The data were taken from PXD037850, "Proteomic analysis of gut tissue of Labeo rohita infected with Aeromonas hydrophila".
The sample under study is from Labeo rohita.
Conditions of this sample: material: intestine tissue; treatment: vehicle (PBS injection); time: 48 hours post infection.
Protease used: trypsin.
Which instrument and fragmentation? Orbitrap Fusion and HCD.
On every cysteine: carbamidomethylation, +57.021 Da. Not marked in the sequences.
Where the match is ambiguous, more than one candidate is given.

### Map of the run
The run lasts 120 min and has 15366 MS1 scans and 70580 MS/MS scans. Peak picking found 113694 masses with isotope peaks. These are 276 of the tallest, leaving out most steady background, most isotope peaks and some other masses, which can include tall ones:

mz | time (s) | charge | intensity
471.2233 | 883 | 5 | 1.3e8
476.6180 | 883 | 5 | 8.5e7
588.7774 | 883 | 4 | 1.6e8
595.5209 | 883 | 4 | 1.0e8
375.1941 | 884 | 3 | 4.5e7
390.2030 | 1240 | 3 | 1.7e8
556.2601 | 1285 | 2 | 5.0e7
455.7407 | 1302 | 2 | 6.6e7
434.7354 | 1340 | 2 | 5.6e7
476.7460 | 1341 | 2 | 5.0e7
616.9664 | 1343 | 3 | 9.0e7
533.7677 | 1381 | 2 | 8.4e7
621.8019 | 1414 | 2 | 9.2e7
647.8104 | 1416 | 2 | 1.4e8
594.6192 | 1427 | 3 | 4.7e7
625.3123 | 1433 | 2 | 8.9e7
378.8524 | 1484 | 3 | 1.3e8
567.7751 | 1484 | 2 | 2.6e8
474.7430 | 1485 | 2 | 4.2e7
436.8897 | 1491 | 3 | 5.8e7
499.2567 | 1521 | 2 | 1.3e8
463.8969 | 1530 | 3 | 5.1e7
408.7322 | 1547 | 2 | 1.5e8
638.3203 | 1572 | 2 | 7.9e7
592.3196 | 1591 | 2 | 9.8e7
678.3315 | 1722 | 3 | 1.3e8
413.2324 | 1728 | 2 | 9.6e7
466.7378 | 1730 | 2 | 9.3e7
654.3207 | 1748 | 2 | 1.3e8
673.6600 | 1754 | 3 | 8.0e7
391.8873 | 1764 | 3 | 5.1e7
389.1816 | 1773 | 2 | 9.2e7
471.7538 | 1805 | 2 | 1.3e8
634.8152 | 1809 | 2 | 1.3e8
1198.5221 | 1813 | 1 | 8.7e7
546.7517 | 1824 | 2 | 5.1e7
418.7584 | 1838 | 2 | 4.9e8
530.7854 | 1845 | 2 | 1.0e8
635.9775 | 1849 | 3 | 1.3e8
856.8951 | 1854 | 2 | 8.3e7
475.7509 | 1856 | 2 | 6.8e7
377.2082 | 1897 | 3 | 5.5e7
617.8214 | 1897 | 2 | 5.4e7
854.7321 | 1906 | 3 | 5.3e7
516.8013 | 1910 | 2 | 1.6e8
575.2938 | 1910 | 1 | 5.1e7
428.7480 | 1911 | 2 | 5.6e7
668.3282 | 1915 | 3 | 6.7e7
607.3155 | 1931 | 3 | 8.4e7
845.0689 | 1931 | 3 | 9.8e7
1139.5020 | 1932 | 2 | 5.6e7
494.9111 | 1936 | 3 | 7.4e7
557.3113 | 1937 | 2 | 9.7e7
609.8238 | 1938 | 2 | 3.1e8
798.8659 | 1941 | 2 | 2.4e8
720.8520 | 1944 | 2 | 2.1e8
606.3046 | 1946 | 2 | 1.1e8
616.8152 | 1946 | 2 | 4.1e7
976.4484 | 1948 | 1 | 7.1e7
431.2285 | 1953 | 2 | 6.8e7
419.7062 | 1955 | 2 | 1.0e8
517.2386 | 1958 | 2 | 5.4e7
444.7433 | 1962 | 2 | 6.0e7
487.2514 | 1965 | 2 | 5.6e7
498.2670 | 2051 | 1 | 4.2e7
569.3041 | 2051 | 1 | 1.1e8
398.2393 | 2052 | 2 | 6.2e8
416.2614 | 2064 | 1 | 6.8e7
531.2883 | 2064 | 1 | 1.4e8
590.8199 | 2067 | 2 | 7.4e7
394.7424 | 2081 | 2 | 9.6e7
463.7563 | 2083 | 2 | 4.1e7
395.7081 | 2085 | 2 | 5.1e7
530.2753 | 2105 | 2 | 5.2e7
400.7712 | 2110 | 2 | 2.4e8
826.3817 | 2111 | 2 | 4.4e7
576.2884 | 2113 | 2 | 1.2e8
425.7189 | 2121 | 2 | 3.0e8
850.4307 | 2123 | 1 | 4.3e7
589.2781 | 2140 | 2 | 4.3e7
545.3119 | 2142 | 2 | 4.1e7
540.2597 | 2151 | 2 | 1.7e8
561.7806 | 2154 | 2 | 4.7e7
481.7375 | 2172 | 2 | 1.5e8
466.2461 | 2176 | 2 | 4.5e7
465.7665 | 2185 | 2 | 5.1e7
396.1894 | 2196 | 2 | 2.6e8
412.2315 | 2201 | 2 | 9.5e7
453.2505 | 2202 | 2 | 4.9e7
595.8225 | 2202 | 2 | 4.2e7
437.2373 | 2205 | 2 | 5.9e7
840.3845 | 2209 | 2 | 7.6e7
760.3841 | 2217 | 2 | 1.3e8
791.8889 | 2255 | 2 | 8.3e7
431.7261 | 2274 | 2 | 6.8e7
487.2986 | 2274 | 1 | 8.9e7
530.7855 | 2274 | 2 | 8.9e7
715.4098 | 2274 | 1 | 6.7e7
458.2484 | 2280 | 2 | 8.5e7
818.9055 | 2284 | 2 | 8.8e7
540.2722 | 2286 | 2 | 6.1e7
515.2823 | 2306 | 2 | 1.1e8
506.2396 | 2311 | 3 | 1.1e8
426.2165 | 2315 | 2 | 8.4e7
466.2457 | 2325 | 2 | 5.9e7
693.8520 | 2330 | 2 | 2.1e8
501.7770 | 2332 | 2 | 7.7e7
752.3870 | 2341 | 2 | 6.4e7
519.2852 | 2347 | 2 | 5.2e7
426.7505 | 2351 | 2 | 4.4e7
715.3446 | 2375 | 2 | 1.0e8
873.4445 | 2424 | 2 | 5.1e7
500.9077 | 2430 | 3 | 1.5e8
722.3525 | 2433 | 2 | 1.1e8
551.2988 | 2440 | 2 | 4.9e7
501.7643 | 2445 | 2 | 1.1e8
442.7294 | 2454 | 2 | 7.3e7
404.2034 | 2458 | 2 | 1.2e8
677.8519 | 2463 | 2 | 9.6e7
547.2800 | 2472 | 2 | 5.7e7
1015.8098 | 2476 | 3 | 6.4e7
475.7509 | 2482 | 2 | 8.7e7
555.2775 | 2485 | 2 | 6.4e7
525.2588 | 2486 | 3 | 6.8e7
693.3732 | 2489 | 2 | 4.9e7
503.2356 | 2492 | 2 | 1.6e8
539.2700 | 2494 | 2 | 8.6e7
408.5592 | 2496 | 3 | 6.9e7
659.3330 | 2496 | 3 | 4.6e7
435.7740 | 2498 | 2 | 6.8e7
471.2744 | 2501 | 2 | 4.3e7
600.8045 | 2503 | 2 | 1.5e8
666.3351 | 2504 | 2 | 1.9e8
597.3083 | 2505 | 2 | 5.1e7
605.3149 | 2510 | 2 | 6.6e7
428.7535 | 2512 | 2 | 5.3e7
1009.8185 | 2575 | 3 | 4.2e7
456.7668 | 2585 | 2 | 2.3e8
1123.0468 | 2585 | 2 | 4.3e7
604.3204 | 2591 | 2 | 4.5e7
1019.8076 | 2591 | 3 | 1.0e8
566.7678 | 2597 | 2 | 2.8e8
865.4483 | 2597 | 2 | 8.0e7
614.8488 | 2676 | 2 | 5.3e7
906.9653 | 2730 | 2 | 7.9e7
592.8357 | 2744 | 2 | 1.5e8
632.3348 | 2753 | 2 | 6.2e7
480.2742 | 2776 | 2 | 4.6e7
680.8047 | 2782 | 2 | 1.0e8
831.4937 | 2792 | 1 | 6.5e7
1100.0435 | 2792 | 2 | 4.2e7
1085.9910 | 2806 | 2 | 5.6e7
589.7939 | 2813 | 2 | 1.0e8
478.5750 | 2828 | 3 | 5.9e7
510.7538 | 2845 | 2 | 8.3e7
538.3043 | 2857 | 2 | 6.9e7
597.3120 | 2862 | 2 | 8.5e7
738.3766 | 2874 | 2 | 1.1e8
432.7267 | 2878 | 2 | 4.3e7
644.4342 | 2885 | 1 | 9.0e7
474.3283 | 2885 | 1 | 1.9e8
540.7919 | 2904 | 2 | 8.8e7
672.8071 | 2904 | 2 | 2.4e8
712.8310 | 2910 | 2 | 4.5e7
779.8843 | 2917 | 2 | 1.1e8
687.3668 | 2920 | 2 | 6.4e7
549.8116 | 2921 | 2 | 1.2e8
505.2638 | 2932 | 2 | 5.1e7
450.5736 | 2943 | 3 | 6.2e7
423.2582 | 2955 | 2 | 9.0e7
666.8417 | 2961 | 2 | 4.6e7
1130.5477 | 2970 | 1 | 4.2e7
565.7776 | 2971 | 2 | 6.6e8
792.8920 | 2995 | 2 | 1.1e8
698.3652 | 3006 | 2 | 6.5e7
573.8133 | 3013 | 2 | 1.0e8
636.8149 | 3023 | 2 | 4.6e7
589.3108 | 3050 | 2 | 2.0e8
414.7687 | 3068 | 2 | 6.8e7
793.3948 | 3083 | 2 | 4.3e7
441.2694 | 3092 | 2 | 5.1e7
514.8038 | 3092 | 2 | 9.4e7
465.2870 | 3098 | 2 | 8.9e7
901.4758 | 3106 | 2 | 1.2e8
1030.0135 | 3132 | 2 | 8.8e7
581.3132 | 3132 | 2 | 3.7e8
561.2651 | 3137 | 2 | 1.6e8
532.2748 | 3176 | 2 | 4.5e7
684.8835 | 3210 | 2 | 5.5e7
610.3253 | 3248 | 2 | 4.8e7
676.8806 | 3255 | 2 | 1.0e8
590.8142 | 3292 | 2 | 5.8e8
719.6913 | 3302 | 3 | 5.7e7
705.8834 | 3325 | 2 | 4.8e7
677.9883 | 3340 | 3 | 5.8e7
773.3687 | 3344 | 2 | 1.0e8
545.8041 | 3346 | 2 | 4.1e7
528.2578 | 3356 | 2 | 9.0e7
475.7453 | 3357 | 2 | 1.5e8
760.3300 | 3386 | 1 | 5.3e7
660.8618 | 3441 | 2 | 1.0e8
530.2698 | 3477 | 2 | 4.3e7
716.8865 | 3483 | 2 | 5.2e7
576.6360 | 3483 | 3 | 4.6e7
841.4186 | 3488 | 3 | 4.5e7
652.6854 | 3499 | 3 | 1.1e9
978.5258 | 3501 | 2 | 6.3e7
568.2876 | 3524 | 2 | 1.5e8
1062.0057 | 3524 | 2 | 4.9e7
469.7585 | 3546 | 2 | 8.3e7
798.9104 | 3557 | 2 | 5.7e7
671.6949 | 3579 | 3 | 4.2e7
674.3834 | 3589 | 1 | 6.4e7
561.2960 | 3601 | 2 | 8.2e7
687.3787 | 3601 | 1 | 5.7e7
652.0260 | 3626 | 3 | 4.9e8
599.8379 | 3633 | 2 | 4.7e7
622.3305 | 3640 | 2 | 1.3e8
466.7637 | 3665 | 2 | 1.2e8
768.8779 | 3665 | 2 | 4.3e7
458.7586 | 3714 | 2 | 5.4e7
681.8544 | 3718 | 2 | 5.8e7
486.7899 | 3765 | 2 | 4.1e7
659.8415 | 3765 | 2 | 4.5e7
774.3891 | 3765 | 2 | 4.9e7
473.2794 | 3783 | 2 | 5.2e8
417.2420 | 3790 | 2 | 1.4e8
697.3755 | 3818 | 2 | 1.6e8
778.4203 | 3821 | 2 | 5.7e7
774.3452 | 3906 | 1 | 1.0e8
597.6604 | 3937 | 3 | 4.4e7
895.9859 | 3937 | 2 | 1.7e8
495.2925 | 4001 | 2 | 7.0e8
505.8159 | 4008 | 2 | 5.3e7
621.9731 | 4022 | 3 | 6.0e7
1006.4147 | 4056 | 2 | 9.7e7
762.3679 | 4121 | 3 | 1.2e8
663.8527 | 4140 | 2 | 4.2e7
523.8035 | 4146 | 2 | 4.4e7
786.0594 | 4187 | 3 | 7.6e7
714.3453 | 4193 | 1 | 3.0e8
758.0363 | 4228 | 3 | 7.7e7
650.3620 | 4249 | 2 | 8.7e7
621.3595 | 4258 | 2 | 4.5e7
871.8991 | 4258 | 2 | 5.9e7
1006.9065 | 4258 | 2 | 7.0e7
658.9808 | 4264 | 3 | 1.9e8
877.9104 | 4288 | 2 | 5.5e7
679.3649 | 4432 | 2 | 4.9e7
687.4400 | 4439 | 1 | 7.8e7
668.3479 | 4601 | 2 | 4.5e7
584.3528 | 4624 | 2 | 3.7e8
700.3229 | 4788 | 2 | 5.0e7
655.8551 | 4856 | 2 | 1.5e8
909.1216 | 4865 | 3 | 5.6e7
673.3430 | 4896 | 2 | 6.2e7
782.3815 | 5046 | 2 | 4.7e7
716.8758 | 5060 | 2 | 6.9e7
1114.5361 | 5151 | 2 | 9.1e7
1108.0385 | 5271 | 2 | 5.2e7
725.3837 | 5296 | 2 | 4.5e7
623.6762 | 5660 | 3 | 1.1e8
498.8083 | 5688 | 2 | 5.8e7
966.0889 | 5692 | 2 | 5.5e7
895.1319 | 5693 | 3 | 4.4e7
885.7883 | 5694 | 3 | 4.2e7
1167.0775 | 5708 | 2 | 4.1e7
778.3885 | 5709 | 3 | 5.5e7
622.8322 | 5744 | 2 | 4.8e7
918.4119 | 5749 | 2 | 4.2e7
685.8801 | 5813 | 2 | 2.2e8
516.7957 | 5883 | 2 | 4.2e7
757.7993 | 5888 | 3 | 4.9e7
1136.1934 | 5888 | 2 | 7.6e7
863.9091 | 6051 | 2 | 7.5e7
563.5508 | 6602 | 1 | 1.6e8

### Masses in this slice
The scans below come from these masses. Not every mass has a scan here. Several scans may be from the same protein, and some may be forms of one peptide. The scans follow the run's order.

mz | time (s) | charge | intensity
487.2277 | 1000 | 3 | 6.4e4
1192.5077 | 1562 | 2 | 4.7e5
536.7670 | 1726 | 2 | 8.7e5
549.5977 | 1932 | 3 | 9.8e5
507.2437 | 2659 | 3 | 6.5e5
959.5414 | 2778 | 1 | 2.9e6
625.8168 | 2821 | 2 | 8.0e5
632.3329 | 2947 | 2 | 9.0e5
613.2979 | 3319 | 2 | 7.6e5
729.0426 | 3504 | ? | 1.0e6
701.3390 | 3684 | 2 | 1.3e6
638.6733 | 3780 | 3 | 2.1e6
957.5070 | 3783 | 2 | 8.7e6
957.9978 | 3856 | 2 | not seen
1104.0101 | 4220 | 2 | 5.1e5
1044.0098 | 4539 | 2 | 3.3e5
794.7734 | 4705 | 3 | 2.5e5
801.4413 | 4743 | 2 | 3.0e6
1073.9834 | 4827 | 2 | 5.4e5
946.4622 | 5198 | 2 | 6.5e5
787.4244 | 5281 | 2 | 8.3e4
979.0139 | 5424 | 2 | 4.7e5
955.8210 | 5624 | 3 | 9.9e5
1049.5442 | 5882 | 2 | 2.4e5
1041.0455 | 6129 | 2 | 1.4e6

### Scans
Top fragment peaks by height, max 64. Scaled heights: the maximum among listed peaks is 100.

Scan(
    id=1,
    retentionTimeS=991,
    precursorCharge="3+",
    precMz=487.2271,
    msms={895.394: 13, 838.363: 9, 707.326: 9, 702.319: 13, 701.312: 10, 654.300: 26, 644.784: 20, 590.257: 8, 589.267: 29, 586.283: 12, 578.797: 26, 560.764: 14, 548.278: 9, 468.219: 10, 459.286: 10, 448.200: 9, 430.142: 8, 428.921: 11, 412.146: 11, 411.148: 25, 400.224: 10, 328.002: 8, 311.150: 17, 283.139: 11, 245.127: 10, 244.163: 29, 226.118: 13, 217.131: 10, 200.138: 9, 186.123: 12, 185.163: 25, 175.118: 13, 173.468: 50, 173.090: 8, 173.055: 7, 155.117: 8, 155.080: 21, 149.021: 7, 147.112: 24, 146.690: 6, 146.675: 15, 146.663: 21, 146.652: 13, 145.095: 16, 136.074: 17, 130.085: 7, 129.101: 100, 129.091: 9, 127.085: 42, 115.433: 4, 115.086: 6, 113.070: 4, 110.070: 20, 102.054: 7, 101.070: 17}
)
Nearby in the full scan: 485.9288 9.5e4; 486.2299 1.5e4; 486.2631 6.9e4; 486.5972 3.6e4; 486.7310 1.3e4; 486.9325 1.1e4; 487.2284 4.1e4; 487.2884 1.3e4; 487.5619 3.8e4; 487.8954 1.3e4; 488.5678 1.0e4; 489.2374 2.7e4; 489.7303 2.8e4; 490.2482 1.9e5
Candidates:
1. GPQGPQGHDGEAGPR (confident)
Source protein: Collagen alpha-1(XI) chain-like isoform X1 (ROHU_034031, A0A498LBV7)
Peak assignments:
* 101.070 = imm(Q)
* 102.054 = imm(E)
* 110.070 = imm(H)
* 127.085 = a2+
* 155.080 = b2+
* 175.118 = y1+
* 226.118 = int(AGP)
* 283.139 = b3+
* 400.224 = y4+
* 448.200 = y9++
* 468.219 = y14+++
* 560.764 = y11++
* 586.283 = y6+
* 589.267 = y12++
* 644.784 = y13-NH3++
* 701.312 = y7+
* 838.363 = y8+
* 895.394 = y9+

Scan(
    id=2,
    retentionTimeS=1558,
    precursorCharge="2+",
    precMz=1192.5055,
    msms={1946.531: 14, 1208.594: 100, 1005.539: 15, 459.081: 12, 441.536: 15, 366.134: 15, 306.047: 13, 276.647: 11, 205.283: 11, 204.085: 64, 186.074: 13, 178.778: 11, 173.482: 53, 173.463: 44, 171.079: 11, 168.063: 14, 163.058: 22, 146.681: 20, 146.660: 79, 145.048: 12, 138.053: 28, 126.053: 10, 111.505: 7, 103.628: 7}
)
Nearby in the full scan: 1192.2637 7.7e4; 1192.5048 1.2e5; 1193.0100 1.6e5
Candidates: unidentified

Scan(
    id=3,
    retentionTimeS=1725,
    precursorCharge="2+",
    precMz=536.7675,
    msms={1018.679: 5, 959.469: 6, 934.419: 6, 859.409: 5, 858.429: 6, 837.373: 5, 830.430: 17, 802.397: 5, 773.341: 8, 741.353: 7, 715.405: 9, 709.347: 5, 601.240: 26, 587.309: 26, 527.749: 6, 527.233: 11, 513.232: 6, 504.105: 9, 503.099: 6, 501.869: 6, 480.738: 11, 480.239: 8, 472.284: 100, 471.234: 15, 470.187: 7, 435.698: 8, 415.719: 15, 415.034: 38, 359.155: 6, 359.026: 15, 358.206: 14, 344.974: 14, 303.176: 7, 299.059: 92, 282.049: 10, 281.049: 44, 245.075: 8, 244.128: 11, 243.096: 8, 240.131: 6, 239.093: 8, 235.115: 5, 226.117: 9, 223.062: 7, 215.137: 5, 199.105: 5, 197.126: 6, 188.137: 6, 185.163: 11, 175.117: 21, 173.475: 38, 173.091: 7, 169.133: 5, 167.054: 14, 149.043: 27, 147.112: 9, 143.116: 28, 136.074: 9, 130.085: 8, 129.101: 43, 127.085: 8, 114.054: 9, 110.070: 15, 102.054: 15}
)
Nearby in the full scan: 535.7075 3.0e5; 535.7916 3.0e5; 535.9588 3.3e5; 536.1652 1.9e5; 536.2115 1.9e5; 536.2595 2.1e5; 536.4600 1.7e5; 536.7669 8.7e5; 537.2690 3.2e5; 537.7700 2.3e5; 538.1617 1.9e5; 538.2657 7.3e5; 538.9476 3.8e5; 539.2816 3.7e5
Candidates:
1. (+42.01)-AEDKDPVTR (confident)
Source protein: Uncharacterized protein (ROHU_005849, A0A498N1K5)
Peak assignments:
* 102.054 = imm(E)
* 114.054 = b1+
* 175.117 = y1+
* 243.096 = b2+
* 358.206 = y6++
* 359.155 = int(DKD)
* 415.719 = y7++
* 471.234 = y8-H2O++
* 472.284 = y4+
* 480.239 = y8++
* 587.309 = y5+
* 601.240 = b5+
* 715.405 = y6+
* 830.430 = y7+
* 959.469 = y8+

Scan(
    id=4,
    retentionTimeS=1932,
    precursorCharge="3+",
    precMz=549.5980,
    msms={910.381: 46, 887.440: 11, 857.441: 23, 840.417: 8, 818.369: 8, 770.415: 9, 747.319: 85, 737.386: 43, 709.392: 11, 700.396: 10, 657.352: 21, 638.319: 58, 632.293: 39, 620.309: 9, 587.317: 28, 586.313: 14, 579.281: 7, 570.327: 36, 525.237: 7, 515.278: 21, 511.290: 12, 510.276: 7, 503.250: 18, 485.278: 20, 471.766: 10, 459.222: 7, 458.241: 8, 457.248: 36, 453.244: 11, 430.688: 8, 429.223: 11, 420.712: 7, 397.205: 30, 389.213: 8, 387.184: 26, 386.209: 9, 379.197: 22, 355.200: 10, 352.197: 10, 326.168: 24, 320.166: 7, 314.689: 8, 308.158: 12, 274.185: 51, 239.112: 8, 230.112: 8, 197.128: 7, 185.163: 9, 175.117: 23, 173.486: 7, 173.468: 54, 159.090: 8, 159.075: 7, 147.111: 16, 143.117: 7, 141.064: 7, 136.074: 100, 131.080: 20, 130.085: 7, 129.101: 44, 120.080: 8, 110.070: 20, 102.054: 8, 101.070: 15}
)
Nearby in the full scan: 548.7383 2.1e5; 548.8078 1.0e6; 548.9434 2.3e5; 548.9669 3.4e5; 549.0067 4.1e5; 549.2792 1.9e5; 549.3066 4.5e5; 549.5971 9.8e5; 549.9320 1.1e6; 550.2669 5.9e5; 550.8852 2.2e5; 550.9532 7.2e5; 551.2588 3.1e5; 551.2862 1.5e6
Candidates:
1. ITHTGQVYDENDVR (confident)
Source protein: NADH dehydrogenase [ubiquinone] iron-sulfur protein 6, mitochondrial (H4Q32_005982, A0ABQ8LQS4)
Peak assignments:
* 101.070 = imm(Q)
* 102.054 = imm(E)
* 110.070 = imm(H)
* 131.080 = int(TG-CO)
* 136.074 = imm(Y)
* 141.064 = int(TG-H2O)
* 159.075 = int(TG)
* 175.117 = y1+
* 197.128 = b2-H2O+
* 239.112 = int(TH)
* 274.185 = y2+
* 352.197 = b3+
* 389.213 = y3+
* 453.244 = b4+
* 503.250 = y4+
* 620.309 = b6-H2O+
* 632.293 = y5+
* 638.319 = b6+
* 709.392 = a7+
* 737.386 = b7+
* 747.319 = y6+
* 910.381 = y7+

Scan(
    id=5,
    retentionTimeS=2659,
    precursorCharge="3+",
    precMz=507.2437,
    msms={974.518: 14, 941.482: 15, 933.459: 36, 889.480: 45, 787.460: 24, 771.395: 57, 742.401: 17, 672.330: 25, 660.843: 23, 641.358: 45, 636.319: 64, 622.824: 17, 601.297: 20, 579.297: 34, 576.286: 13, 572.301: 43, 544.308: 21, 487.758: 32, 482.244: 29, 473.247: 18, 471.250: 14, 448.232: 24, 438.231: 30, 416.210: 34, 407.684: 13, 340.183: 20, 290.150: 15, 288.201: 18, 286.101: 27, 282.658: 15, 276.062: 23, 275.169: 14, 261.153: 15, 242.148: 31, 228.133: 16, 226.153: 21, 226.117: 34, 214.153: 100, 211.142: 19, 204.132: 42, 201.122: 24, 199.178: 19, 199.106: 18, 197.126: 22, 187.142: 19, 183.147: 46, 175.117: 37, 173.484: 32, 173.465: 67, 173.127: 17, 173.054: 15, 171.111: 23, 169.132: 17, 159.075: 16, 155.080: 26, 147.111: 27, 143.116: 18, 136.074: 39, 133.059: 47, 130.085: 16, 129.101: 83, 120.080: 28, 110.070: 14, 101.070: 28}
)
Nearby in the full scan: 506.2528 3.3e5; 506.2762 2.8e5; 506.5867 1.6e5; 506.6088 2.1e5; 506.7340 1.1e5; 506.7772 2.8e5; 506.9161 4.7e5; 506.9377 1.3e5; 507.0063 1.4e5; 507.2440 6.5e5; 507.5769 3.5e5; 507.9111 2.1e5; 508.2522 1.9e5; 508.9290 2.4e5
Candidates:
1. DCTPIEYPKPDGK (confident)
Source protein: Electron transfer flavoprotein-ubiquinone oxidoreductase (ROHU_029510, A0A498LWE7)
Peak assignments:
* 129.101 = y1-H2O+
* 130.085 = y1-NH3+
* 136.074 = imm(Y)
* 147.111 = y1+
* 204.132 = y2+
* 276.062 = b2+
* 416.210 = y4+
* 544.308 = y5+
* 572.301 = y10++
* 622.824 = y11++
* 641.358 = y6+
* 933.459 = y8+

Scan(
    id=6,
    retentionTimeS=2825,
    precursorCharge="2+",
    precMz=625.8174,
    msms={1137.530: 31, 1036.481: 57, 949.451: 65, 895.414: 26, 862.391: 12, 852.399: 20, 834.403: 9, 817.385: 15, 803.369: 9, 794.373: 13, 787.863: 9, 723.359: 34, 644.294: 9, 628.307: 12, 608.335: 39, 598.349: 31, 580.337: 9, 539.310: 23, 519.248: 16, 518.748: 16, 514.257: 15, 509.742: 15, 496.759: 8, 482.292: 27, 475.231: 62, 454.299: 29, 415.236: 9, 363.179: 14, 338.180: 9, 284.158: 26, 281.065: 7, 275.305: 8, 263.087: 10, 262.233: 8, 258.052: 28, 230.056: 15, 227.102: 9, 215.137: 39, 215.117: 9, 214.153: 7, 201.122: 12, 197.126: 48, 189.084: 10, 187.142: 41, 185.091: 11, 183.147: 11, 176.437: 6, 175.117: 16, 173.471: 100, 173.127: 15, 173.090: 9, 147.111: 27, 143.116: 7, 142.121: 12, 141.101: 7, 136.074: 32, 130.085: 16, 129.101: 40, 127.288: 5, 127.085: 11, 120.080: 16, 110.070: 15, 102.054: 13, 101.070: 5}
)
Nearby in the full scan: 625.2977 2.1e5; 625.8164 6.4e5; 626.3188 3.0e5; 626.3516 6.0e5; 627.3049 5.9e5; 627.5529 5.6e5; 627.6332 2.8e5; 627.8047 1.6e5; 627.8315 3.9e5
Candidates:
1. ITSPEGQDYLK (confident)
Source protein: RNA-splicing ligase RtcB homolog (RTCB, A0A498N2H4)
Peak assignments:
* 101.070 = imm(Q)
* 102.054 = imm(E)
* 129.101 = y1-H2O+
* 130.085 = y1-NH3+
* 136.074 = imm(Y)
* 147.111 = y1+
* 185.091 = int(SP)
* 187.142 = a2+
* 189.084 = int(TS)
* 197.126 = b2-H2O+
* 215.137 = b2+
* 227.102 = int(PE)
* 284.158 = b3-H2O+
* 475.231 = y8++
* 509.742 = y9-H2O++
* 518.748 = y9++
* 519.248 = y9++ iso1
* 723.359 = y6+
* 852.399 = y7+
* 949.451 = y8+
* 1036.481 = y9+
* 1137.530 = y10+

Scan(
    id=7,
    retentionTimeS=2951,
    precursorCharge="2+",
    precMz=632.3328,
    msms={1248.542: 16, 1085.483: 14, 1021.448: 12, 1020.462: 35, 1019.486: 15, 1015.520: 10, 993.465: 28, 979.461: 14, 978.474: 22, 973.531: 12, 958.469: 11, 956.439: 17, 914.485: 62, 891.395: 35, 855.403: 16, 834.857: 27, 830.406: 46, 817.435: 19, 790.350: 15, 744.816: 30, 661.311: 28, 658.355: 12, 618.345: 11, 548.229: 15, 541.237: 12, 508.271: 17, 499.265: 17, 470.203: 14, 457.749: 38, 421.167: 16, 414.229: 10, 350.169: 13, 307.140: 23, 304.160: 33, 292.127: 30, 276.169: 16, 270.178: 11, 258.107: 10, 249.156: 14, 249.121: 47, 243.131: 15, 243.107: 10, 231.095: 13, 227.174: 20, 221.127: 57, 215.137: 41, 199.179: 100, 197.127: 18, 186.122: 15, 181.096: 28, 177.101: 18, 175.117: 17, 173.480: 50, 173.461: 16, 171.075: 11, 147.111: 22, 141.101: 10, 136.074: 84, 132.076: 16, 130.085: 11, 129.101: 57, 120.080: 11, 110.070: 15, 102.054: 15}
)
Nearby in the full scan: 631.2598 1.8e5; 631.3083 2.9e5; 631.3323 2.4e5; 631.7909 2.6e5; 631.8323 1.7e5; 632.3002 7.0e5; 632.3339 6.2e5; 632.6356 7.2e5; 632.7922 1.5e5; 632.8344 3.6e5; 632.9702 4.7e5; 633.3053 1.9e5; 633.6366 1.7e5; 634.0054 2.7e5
Candidates:
1. TFTPGAALQTEK (probable)
Source protein: Pro convertase subtilisin kexin type 6 isoform X1 (ROHU_001792, A0A498P0M2)
Peak assignments:
* 102.054 = imm(E)
* 120.080 = imm(F)
* 129.101 = y1-H2O+
* 130.085 = y1-NH3+
* 147.111 = y1+
* 221.127 = a2+
* 249.121 = b2+
* 350.169 = b3+
* 414.229 = int(ALQT)
* 457.749 = y9++
* 499.265 = y10-H2O++
* 508.271 = y10++
* 618.345 = y5+
* 817.435 = y8+
* 914.485 = y9+
Probably mixed in: ELETELEDER (2+), giving y1+ 175.117, b2+ 243.131, y2+ 304.160, y4+ 548.229, y5+ 661.311, y6+ 790.350, y7+ 891.395

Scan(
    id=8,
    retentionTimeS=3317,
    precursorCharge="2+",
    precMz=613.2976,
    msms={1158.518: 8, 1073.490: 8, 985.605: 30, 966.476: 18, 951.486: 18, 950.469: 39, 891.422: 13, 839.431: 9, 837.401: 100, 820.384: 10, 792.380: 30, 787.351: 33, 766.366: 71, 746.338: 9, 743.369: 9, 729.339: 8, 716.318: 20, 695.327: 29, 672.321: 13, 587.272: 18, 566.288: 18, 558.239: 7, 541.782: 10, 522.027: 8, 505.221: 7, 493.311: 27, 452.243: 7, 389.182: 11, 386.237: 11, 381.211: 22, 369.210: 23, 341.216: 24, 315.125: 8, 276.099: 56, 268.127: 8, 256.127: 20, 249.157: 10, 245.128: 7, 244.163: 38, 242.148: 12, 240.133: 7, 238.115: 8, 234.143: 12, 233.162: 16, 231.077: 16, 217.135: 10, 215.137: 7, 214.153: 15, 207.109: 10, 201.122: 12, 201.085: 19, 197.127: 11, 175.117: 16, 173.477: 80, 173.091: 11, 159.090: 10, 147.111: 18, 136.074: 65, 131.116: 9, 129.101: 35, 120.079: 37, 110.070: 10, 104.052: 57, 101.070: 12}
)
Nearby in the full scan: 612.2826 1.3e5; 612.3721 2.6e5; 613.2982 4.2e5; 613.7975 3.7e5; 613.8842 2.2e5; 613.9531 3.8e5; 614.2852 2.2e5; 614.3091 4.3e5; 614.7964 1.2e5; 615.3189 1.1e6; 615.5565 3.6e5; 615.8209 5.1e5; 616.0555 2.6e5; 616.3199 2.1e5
Candidates:
1. SGMLAAENAFSK (confident)
Source protein: Electron transfer flavoprotein-ubiquinone oxidoreductase (ROHU_029510, A0A498LWE7)
Peak assignments:
* 104.052 = imm(M)
* 120.079 = imm(F)
* 129.101 = y1-H2O+
* 147.111 = y1+
* 234.143 = y2+
* 276.099 = b3+
* 315.125 = int(AEN)
* 381.211 = y3+
* 389.182 = b4+
* 452.243 = y4+
* 566.288 = y5+
* 695.327 = y6+
* 766.366 = y7+
* 837.401 = y8+

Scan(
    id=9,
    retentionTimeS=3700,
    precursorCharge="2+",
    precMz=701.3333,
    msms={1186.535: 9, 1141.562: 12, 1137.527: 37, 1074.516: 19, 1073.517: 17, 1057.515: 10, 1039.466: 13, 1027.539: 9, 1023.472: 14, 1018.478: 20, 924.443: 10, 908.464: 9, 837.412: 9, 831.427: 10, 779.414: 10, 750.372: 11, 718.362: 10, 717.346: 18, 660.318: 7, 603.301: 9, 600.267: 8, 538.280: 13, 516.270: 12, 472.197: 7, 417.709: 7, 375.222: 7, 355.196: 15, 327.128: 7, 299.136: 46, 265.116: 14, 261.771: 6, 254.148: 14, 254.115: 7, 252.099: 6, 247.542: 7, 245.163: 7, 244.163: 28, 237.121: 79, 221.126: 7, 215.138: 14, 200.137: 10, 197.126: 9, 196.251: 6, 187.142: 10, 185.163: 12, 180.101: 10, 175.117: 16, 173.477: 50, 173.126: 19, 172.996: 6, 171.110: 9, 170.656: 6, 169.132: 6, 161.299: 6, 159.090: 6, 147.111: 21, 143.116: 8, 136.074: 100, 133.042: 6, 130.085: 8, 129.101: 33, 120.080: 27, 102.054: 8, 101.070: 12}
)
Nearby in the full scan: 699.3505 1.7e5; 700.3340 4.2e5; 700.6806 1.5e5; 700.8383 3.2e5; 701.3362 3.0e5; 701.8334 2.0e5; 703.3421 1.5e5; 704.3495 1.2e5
Candidates:
1. TYNDELQYLDK (likely)
Source protein: RNA-splicing ligase RtcB homolog (RTCB, A0A498N2H4), if the peptide is right
Peak assignments:
* 101.070 = imm(Q)
* 102.054 = imm(E)
* 129.101 = y1-H2O+
* 130.085 = y1-NH3+
* 136.074 = imm(Y)
* 147.111 = y1+
* 237.121 = a2+
* 265.116 = b2+
* 375.222 = y3+
* 472.197 = int(NDEL)
* 538.280 = y4+
* 779.414 = y6+
* 908.464 = y7+
* 1137.527 = y9+
Probably mixed in: LTFDSSFSPNTGK (2+), giving b2+ 215.138, y5+ 516.270, y6+ 603.301, y7+ 750.372, y10+ 1039.466

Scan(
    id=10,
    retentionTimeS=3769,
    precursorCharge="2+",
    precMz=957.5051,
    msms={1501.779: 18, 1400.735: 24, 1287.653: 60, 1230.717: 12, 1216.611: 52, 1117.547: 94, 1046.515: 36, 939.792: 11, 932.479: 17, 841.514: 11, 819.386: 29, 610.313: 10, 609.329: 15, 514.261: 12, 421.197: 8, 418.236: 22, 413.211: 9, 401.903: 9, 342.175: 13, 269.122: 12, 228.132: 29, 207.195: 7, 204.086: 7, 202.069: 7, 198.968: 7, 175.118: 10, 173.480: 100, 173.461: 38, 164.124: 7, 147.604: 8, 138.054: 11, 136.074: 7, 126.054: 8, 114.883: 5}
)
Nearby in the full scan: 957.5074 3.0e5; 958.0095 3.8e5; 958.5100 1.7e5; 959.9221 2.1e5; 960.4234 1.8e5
Candidates:
1. VQNATLAVANITNADAATR (confident)
Source protein: Erythrocyte band 7 integral membrane-like isoform X2 (ROHU_016234, A0A498NKN9)
Peak assignments:
* 175.118 = y1+
* 228.132 = b2+
* 342.175 = b3+
* 413.211 = b4+
* 418.236 = y4+
* 514.261 = b5+
* 609.329 = b6-H2O+
* 610.313 = b6-NH3+
* 819.386 = y8+
* 932.479 = y9+
* 1046.515 = y10+
* 1117.547 = y11+
* 1216.611 = y12+
* 1287.653 = y13+
* 1400.735 = y14+
* 1501.779 = y15+

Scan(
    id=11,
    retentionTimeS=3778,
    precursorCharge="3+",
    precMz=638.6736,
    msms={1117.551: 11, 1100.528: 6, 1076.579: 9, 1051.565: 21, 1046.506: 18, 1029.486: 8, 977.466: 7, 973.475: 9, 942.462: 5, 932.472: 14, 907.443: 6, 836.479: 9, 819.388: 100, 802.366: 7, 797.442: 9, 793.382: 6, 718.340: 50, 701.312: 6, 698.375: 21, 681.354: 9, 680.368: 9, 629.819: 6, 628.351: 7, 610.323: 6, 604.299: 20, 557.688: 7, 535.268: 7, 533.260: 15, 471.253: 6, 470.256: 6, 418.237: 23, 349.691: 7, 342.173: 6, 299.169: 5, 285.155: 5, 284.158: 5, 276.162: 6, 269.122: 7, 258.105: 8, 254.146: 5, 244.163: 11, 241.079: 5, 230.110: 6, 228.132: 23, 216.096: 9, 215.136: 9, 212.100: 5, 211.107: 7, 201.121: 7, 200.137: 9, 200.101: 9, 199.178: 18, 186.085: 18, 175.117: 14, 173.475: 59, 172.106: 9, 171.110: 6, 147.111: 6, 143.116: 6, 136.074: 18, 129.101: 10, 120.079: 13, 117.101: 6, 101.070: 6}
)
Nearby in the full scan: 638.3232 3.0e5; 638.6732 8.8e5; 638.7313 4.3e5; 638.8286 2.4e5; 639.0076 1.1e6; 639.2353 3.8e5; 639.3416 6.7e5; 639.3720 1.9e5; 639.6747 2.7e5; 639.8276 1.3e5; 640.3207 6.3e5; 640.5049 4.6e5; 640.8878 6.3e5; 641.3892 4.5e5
The same neutral mass as scan 10, at another charge and at about the same time. The peaks in common include scan 10's b2+, b3+, y1+, y4+, y8+, y9+, y10+ and y11+.
Candidates:
1. VQNATLAVANITNADAATR (confident)
Source protein: Erythrocyte band 7 integral membrane-like isoform X2 (ROHU_016234, A0A498NKN9)
Peak assignments:
* 101.070 = imm(Q)
* 143.116 = int(AV-CO)
* 171.110 = int(AV)
* 175.117 = y1+
* 186.085 = int(NA)
* 200.137 = a2+
* 211.107 = b2-NH3+
* 215.136 = int(TL)
* 216.096 = int(TN)
* 228.132 = b2+
* 258.105 = int(ADA)
* 276.162 = y2+
* 285.155 = int(VAN)
* 299.169 = int(ANI)
* 342.173 = b3+
* 418.237 = y4+
* 533.260 = y5+
* 604.299 = y6+
* 680.368 = b7-H2O+
* 681.354 = b7-NH3+
* 698.375 = b7+
* 701.312 = y7-NH3+
* 718.340 = y7+
* 797.442 = b8+
* 802.366 = y8-NH3+
* 819.388 = y8+
* 932.472 = y9+
* 1029.486 = y10-NH3+
* 1046.506 = y10+
* 1100.528 = y11-NH3+
* 1117.551 = y11+

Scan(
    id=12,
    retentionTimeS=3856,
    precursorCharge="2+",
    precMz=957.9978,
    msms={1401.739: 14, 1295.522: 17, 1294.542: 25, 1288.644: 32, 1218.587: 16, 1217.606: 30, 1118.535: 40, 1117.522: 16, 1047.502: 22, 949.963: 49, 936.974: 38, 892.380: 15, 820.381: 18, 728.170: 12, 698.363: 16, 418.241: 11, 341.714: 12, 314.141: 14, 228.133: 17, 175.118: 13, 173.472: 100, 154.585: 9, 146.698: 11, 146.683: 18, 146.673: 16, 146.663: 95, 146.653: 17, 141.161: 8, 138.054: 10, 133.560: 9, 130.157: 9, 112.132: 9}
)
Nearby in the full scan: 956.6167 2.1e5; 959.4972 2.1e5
Against scan 11, the neutral mass is about 0.98 Da heavier. Recurring here: that scan's b2+, y1+ and y4+. Shifted by that mass: scan 11's y8+ to 820.381, y10+ to 1047.502, y11+ to 1118.535.
Candidates:
1. VQNATLAVANITN(+0.98)ADAATR (probable)
Source protein: Erythrocyte band 7 integral membrane-like isoform X2 (ROHU_016234, A0A498NKN9)
Peak assignments:
* 175.118 = y1+
* 228.133 = b2+
* 418.241 = y4+
* 820.381 = y8+
* 1047.502 = y10+
* 1118.535 = y11+
* 1217.606 = y12+
* 1288.644 = y13+
* 1401.739 = y14+

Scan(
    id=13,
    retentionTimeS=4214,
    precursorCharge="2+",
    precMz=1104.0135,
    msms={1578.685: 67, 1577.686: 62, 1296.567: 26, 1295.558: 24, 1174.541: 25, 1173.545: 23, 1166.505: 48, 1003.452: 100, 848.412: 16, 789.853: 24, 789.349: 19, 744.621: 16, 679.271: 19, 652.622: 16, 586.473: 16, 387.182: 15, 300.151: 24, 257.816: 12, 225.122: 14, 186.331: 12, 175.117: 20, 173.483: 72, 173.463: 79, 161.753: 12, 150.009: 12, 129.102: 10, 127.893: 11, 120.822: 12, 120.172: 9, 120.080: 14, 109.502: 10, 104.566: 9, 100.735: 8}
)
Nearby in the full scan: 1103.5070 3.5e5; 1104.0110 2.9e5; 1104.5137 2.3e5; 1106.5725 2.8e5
Candidates:
1. ELGLSEPNAEYPNICAGTDR selected as M+1 (probable)
Source protein: Uridine phosphorylase (ROHU_005734, A0A498MVF6)
Peak assignments:
* 175.117 = y1+
* 225.122 = b2-H2O+
* 300.151 = b3+
* 387.182 = int(GLSE)
* 679.271 = y6+
* 789.349 = y14++
* 789.853 = y14++ iso1
* 1003.452 = y9+
* 1166.505 = y10+
* 1295.558 = y11+
* 1296.567 = y11+ iso1
* 1577.686 = y14+
* 1578.685 = y14+ iso1

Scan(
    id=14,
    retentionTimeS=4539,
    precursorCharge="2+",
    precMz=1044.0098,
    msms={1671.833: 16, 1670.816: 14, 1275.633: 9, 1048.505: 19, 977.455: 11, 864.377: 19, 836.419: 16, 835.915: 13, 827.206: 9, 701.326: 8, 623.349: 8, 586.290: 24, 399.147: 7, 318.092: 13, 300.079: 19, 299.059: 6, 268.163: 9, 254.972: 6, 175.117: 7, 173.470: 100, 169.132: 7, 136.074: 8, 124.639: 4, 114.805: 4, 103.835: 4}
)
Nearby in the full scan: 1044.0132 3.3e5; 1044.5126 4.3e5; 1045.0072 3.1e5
Candidates:
1. DDSVPVAQNLAIYDGPEQR (confident)
Source protein: Electron transfer flavoprotein-ubiquinone oxidoreductase (ROHU_029510, A0A498LWE7)
Peak assignments:
* 136.074 = imm(Y)
* 175.117 = y1+
* 268.163 = int(PVA)
* 300.079 = b3-H2O+
* 318.092 = b3+
* 399.147 = b4-H2O+
* 586.290 = y5+
* 623.349 = int(PVAQNL)
* 701.326 = y6+
* 835.915 = y15++
* 836.419 = y15++ iso1
* 864.377 = y7+
* 977.455 = y8+
* 1048.505 = y9+
* 1275.633 = y11+
* 1670.816 = y15+
* 1671.833 = y15+ iso1

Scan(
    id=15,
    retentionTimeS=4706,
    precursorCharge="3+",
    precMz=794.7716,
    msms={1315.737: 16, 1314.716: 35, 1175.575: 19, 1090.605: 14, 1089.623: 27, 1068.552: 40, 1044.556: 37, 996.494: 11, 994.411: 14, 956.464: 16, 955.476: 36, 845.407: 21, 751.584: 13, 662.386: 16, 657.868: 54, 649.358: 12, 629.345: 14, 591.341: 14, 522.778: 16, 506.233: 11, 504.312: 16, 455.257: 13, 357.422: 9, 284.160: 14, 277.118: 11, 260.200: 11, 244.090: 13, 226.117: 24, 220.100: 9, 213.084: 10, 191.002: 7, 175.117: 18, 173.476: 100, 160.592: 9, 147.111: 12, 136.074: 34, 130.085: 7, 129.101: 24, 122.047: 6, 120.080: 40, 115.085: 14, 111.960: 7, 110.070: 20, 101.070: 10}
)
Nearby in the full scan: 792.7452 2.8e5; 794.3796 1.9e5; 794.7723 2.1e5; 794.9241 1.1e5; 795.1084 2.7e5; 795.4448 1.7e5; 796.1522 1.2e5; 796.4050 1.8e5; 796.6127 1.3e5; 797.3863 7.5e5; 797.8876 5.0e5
Candidates:
1. KVENEVQAGIPQGGSLLASPFLK (probable)
Source protein: Uncharacterized protein (ROHU_005849, A0A498N1K5)
Peak assignments:
* 101.070 = imm(Q)
* 120.080 = imm(F)
* 129.101 = y1-H2O+
* 130.085 = y1-NH3+
* 147.111 = y1+
* 260.200 = y2+
* 504.312 = y4+
* 591.341 = y5+
* 649.358 = y13-NH3++
* 657.868 = y13++
* 662.386 = y6+
* 955.476 = b9+
* 1068.552 = b10+
* 1089.623 = y11+
* 1314.716 = y13+

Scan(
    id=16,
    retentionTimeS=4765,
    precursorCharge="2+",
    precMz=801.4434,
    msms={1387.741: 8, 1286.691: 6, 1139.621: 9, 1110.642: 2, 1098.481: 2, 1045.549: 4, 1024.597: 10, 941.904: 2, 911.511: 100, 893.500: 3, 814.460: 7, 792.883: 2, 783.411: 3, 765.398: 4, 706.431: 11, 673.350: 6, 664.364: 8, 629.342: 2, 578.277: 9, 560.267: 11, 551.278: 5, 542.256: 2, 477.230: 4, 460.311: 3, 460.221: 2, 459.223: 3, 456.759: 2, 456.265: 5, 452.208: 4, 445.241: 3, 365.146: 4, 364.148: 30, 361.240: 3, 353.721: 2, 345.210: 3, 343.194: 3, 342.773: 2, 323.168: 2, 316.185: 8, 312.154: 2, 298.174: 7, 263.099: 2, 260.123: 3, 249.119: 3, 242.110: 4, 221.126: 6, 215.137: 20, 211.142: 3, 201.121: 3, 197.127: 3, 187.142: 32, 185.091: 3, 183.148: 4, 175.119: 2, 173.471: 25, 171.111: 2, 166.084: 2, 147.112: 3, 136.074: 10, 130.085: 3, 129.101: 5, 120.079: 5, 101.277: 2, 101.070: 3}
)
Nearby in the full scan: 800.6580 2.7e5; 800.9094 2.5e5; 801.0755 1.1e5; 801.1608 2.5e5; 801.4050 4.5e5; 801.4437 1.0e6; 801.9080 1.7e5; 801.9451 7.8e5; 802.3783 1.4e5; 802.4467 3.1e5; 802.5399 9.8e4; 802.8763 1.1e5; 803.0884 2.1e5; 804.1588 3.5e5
Candidates:
1. TITFDIPPQEVLTK (confident)
Source protein: Erythrocyte band 7 integral membrane-like isoform X2 (ROHU_016234, A0A498NKN9)
Peak assignments:
* 101.070 = imm(Q)
* 120.079 = imm(F)
* 129.101 = y1-H2O+
* 130.085 = y1-NH3+
* 147.112 = y1+
* 183.148 = int(IP-CO)
* 187.142 = a2+
* 197.127 = b2-H2O+
* 211.142 = int(IP)
* 215.137 = b2+
* 221.126 = int(TF-CO)
* 249.119 = int(TF)
* 263.099 = int(FD)
* 298.174 = b3-H2O+
* 316.185 = b3+
* 323.168 = int(PPQ)
* 361.240 = y3+
* 364.148 = int(TFD)
* 445.241 = b4-H2O+
* 452.208 = int(PPQE)
* 460.311 = y4+
* 477.230 = int(ITFD)
* 551.278 = int(PPQEV)
* 560.267 = b5-H2O+
* 578.277 = b5+
* 664.364 = int(PPQEVL)
* 673.350 = b6-H2O+
* 814.460 = y7+
* 893.500 = y8-H2O+
* 911.511 = y8+
* 1024.597 = y9+
* 1139.621 = y10+
* 1286.691 = y11+
* 1387.741 = y12+

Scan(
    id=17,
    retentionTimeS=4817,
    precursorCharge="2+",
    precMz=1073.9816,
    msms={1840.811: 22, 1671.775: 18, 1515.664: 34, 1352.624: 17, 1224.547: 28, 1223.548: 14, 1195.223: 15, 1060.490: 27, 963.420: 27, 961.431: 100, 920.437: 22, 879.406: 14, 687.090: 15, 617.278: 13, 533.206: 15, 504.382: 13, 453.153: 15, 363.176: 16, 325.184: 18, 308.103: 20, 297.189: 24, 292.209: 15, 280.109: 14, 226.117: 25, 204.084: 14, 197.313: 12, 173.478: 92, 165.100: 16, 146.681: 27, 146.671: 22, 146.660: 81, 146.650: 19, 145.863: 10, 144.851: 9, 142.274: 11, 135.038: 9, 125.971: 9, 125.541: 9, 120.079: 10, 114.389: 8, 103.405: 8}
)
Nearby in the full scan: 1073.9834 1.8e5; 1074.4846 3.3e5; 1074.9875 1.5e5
Candidates:
1. FCPAGVYEYVPVETGDGMR (probable)
Source protein: Electron transfer flavoprotein-ubiquinone oxidoreductase (ROHU_029510, A0A498LWE7)
Peak assignments:
* 120.079 = imm(F)
* 226.117 = int(PAG)
* 280.109 = a2+
* 308.103 = b2+
* 325.184 = int(PAGV)
* 363.176 = y3+
* 533.206 = b5+
* 920.437 = y17++
* 961.431 = y9+
* 1060.490 = y10+
* 1223.548 = y11+
* 1352.624 = y12+
* 1515.664 = y13+
* 1671.775 = y15+

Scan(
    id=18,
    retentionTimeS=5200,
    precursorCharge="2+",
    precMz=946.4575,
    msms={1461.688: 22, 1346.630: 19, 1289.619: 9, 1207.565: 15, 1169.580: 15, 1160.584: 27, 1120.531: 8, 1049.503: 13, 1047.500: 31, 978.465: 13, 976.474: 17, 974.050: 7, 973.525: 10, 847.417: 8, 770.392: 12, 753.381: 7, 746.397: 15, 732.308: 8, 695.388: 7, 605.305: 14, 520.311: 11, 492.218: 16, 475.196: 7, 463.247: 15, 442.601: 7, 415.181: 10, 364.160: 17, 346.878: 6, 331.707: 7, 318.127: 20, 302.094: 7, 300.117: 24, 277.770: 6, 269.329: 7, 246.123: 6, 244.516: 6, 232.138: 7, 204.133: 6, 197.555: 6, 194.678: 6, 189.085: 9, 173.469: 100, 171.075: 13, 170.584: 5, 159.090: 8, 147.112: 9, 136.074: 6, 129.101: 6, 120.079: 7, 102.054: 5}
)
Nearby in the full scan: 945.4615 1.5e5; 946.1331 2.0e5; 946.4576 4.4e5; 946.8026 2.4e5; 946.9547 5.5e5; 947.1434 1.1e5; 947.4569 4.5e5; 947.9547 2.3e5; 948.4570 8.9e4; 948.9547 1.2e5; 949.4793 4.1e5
Candidates:
1. STELDGELAEELLQCGK (probable)
Source protein: Uridine phosphorylase (ROHU_005734, A0A498MVF6)
Peak assignments:
* 102.054 = imm(E)
* 129.101 = y1-H2O+
* 147.112 = y1+
* 171.075 = b2-H2O+
* 189.085 = b2+
* 204.133 = y2+
* 300.117 = b3-H2O+
* 302.094 = int(DGE)
* 318.127 = b3+
* 364.160 = y3+
* 415.181 = int(ELDG)
* 475.196 = y4-NH3+
* 492.218 = y4+
* 605.305 = y5+
* 732.308 = b7+
* 847.417 = y7+
* 976.474 = y8+
* 1047.500 = y9+
* 1160.584 = y10+
* 1289.619 = y11+
* 1346.630 = y12+
* 1461.688 = y13+

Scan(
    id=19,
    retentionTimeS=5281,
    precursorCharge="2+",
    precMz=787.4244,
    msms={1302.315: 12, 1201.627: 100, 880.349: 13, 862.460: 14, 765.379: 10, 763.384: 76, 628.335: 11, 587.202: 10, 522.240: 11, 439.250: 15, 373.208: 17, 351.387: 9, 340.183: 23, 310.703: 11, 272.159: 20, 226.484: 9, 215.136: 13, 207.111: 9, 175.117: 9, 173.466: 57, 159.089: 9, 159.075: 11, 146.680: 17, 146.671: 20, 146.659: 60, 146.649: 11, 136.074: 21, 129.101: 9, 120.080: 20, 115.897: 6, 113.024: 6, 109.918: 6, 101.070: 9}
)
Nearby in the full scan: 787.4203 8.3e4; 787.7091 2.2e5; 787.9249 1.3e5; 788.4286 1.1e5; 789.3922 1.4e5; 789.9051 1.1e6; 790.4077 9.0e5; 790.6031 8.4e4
Candidates:
1. SALTPELVPALCFR (probable)
Source protein: Constitutive coactivator of PPAR-gamma-like protein 2 (H4Q32_015872, A0ABQ8LGK9)
Peak assignments:
* 120.080 = imm(F)
* 159.075 = b2+
* 175.117 = y1+
* 215.136 = int(LT)
* 272.159 = b3+
* 340.183 = int(PEL)
* 373.208 = b4+
* 439.250 = int(PELV)
* 763.384 = y6+
* 862.460 = y7+
* 1201.627 = y10+

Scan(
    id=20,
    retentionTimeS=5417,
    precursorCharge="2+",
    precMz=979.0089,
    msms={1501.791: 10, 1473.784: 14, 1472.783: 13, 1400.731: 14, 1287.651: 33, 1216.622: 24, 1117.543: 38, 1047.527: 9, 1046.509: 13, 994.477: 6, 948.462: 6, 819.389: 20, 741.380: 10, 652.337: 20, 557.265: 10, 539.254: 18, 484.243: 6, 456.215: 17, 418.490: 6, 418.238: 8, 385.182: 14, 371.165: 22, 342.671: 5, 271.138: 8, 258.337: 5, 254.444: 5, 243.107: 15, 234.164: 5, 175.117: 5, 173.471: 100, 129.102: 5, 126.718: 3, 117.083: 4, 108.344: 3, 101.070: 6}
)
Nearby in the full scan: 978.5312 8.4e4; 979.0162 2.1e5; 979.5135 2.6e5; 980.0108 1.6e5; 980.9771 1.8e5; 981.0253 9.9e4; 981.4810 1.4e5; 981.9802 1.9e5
Compared with scan 11, the neutral mass is about 43.00 Da heavier. Shared peaks include that scan's y1+, y4+, y8+, y10+ and y11+. Moved by the same mass: scan 11's b2+ to 271.138, b3+ to 385.182, b7+ to 741.380.
Candidates:
1. (+43.01)-VQNATLAVANITNADAATR (probable)
Source protein: Erythrocyte band 7 integral membrane-like isoform X2 (ROHU_016234, A0A498NKN9)
Peak assignments:
* 101.070 = imm(Q)
* 175.117 = y1+
* 243.107 = int(QN)
* 271.138 = b2+
* 385.182 = b3+
* 418.238 = y4+
* 456.215 = b4+
* 539.254 = b5-H2O+
* 557.265 = b5+
* 652.337 = b6-H2O+
* 741.380 = b7+
* 819.389 = y8+
* 1046.509 = y10+
* 1117.543 = y11+
* 1216.622 = y12+
* 1287.651 = y13+
* 1400.731 = y14+
* 1501.791 = y15+

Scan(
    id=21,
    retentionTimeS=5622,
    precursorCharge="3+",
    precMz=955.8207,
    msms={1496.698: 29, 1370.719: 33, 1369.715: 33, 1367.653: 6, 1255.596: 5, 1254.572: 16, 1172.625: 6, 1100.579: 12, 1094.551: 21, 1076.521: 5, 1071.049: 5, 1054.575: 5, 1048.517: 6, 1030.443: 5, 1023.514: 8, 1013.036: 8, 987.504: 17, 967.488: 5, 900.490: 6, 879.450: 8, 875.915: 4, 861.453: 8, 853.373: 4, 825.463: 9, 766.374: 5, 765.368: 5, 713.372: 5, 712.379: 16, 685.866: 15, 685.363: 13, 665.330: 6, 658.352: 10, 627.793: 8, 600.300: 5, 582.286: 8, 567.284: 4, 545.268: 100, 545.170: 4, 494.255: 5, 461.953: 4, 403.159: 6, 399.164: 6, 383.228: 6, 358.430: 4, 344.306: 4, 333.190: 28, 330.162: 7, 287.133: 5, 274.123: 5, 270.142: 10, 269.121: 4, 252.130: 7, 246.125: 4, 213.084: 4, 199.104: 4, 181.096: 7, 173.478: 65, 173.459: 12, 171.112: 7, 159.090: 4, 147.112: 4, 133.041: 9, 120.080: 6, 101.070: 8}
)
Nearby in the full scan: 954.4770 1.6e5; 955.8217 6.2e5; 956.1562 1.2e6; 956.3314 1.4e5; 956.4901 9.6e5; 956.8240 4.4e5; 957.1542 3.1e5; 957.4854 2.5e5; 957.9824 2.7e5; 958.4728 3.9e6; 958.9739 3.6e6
Candidates:
1. ASQIGAHTLSGACLEPTALSELIPDWK (confident)
Source protein: Electron transfer flavoprotein-ubiquinone oxidoreductase (ROHU_029510, A0A498LWE7)
Peak assignments:
* 101.070 = imm(Q)
* 133.041 = imm(C(cam))
* 147.112 = y1+
* 159.090 = imm(W)
* 171.112 = int(IG)
* 181.096 = int(PT-H2O)
* 199.104 = int(PT)
* 213.084 = int(PD)
* 252.130 = int(PTA-H2O)
* 269.121 = b3-H2O+
* 270.142 = int(PTA)
* 287.133 = b3+
* 330.162 = int(LSE)
* 333.190 = y2+
* 383.228 = int(PTAL)
* 399.164 = int(PDW)
* 403.159 = int(CLE)
* 494.255 = y8++
* 545.268 = y4+
* 627.793 = b13++
* 658.352 = y5+
* 665.330 = b7+
* 685.363 = y12++
* 685.866 = y12++ iso1
* 766.374 = b8+
* 861.453 = b9-H2O+
* 879.450 = b9+
* 900.490 = y7+
* 987.504 = y8+
* 1023.514 = b11+
* 1076.521 = b12-H2O+
* 1094.551 = b12+
* 1100.579 = y9+
* 1254.572 = b13+
* 1367.653 = b14+
* 1369.715 = y12+
* 1370.719 = y12+ iso1
* 1496.698 = b15+

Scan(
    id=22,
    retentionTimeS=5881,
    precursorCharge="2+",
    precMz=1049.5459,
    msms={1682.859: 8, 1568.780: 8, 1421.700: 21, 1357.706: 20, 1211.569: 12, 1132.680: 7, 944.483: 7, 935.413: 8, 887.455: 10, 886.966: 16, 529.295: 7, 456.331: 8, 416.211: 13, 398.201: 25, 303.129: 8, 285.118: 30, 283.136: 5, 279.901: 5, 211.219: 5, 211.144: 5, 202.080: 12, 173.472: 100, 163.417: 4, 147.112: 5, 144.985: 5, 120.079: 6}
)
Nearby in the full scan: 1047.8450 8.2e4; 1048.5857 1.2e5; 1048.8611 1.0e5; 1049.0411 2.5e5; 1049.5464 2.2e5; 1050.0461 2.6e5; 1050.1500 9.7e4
Candidates:
1. NSTIIFPLPIDMM(+15.99)QSFVK selected as M+1 (unlikely)
2. NSTIIFPLPIDM(+15.99)MQSFVK selected as M+1 (unlikely)
3. NSTIIFPLP(+15.99)IDMMQSFVK selected as M+1 (unlikely)
Positional isomers that this scan does not fully resolve.
Source protein: Erythrocyte band 7 integral membrane-like isoform X2 (ROHU_016234, A0A498NKN9)
Peak assignments (first sequence):
* 120.079 = imm(F)
* 147.112 = y1+
* 202.080 = b2+
* 211.144 = int(PL)
* 285.118 = b3-H2O+
* 303.129 = b3+
* 398.201 = b4-H2O+
* 416.211 = b4+
* 529.295 = b5+
* 1211.569 = y10+
* 1357.706 = y12-CH4SO+
* 1421.700 = y12+
* 1568.780 = y13+

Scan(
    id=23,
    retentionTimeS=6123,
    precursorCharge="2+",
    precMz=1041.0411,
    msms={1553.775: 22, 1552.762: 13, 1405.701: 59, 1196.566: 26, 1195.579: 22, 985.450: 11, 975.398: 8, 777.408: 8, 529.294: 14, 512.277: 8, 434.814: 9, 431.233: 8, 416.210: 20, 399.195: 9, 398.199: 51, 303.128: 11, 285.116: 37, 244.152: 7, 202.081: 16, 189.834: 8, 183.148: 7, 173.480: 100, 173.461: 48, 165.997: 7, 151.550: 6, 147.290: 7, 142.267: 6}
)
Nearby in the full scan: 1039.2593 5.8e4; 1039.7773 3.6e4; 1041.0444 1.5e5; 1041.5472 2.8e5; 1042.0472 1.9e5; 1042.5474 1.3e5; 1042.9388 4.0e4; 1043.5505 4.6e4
Candidates:
1. NSTIIFPLPIDMMQSFVK (probable)
Source protein: Erythrocyte band 7 integral membrane-like isoform X2 (ROHU_016234, A0A498NKN9)
Peak assignments:
* 202.081 = b2+
* 285.116 = b3-H2O+
* 303.128 = b3+
* 398.199 = b4-H2O+
* 416.210 = b4+
* 529.294 = b5+
* 985.450 = y8+
* 1195.579 = y10+
* 1405.701 = y12+
* 1552.762 = y13+
* 1553.775 = y13+ iso1

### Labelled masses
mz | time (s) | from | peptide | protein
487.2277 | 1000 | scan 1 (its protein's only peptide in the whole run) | GPQGPQGHDGEAGPR | Collagen alpha-1(XI) chain-like isoform X1 (A0A498LBV7) (rests on one peptide)
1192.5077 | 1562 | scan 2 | no label | -
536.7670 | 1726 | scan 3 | (+42.01)-AEDKDPVTR | Uncharacterized protein (A0A498N1K5)
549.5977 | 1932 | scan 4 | ITHTGQVYDENDVR | NADH dehydrogenase [ubiquinone] iron-sulfur protein 6, mitochondrial (A0ABQ8LQS4)
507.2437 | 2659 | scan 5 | DCTPIEYPKPDGK | Electron transfer flavoprotein-ubiquinone oxidoreductase (A0A498LWE7)
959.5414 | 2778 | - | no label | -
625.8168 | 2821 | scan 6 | ITSPEGQDYLK | RTCB
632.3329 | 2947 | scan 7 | TFTPGAALQTEK | Pro convertase subtilisin kexin type 6 isoform X1 (A0A498P0M2)
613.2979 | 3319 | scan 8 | SGMLAAENAFSK | Electron transfer flavoprotein-ubiquinone oxidoreductase (A0A498LWE7)
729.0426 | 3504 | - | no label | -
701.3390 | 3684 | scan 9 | TYNDELQYLDK (uncertain) | RTCB, if the peptide is right
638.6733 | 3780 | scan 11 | VQNATLAVANITNADAATR | Erythrocyte band 7 integral membrane-like isoform X2 (A0A498NKN9)
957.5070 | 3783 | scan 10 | VQNATLAVANITNADAATR | Erythrocyte band 7 integral membrane-like isoform X2 (A0A498NKN9)
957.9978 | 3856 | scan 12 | VQNATLAVANITN(+0.98)ADAATR | Erythrocyte band 7 integral membrane-like isoform X2 (A0A498NKN9)
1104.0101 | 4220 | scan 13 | ELGLSEPNAEYPNICAGTDR selected as M+1 | Uridine phosphorylase (A0A498MVF6)
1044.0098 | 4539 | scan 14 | DDSVPVAQNLAIYDGPEQR | Electron transfer flavoprotein-ubiquinone oxidoreductase (A0A498LWE7)
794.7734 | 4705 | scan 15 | KVENEVQAGIPQGGSLLASPFLK | Uncharacterized protein (A0A498N1K5)
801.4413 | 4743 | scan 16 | TITFDIPPQEVLTK | Erythrocyte band 7 integral membrane-like isoform X2 (A0A498NKN9)
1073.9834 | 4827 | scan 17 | FCPAGVYEYVPVETGDGMR | Electron transfer flavoprotein-ubiquinone oxidoreductase (A0A498LWE7)
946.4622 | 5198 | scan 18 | STELDGELAEELLQCGK | Uridine phosphorylase (A0A498MVF6)
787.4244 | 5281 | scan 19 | SALTPELVPALCFR | Constitutive coactivator of PPAR-gamma-like protein 2 (A0ABQ8LGK9)
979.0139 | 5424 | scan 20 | (+43.01)-VQNATLAVANITNADAATR | Erythrocyte band 7 integral membrane-like isoform X2 (A0A498NKN9)
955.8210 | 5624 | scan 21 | ASQIGAHTLSGACLEPTALSELIPDWK | Electron transfer flavoprotein-ubiquinone oxidoreductase (A0A498LWE7)
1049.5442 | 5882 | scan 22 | NSTIIFPLPIDMM(+15.99)QSFVK selected as M+1 (site uncertain) | Erythrocyte band 7 integral membrane-like isoform X2 (A0A498NKN9)
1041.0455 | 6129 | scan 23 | NSTIIFPLPIDMMQSFVK | Erythrocyte band 7 integral membrane-like isoform X2 (A0A498NKN9)

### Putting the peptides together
- Scans 3 and 15: 2 peptides of Uncharacterized protein (ROHU_005849, A0A498N1K5). These scans cover residues 2-10 and 27-49 of its 104 residues.
- Scans 5, 8, 14, 17 and 21: 5 peptides of Electron transfer flavoprotein-ubiquinone oxidoreductase (ROHU_029510, A0A498LWE7). These scans cover residues 186-212, 363-374, 458-470 and 498-535 of its 574 residues.
- Scans 10, 11, 12, 16, 20, 22 and 23: 3 peptides of Erythrocyte band 7 integral membrane-like isoform X2 (ROHU_016234, A0A498NKN9). These scans cover residues 48-61, 76-94 and 191-208 of its 209 residues.
- Scans 13 and 18: 2 peptides of Uridine phosphorylase (ROHU_005734, A0A498MVF6). These scans cover residues 219-238 and 321-337 of its 455 residues.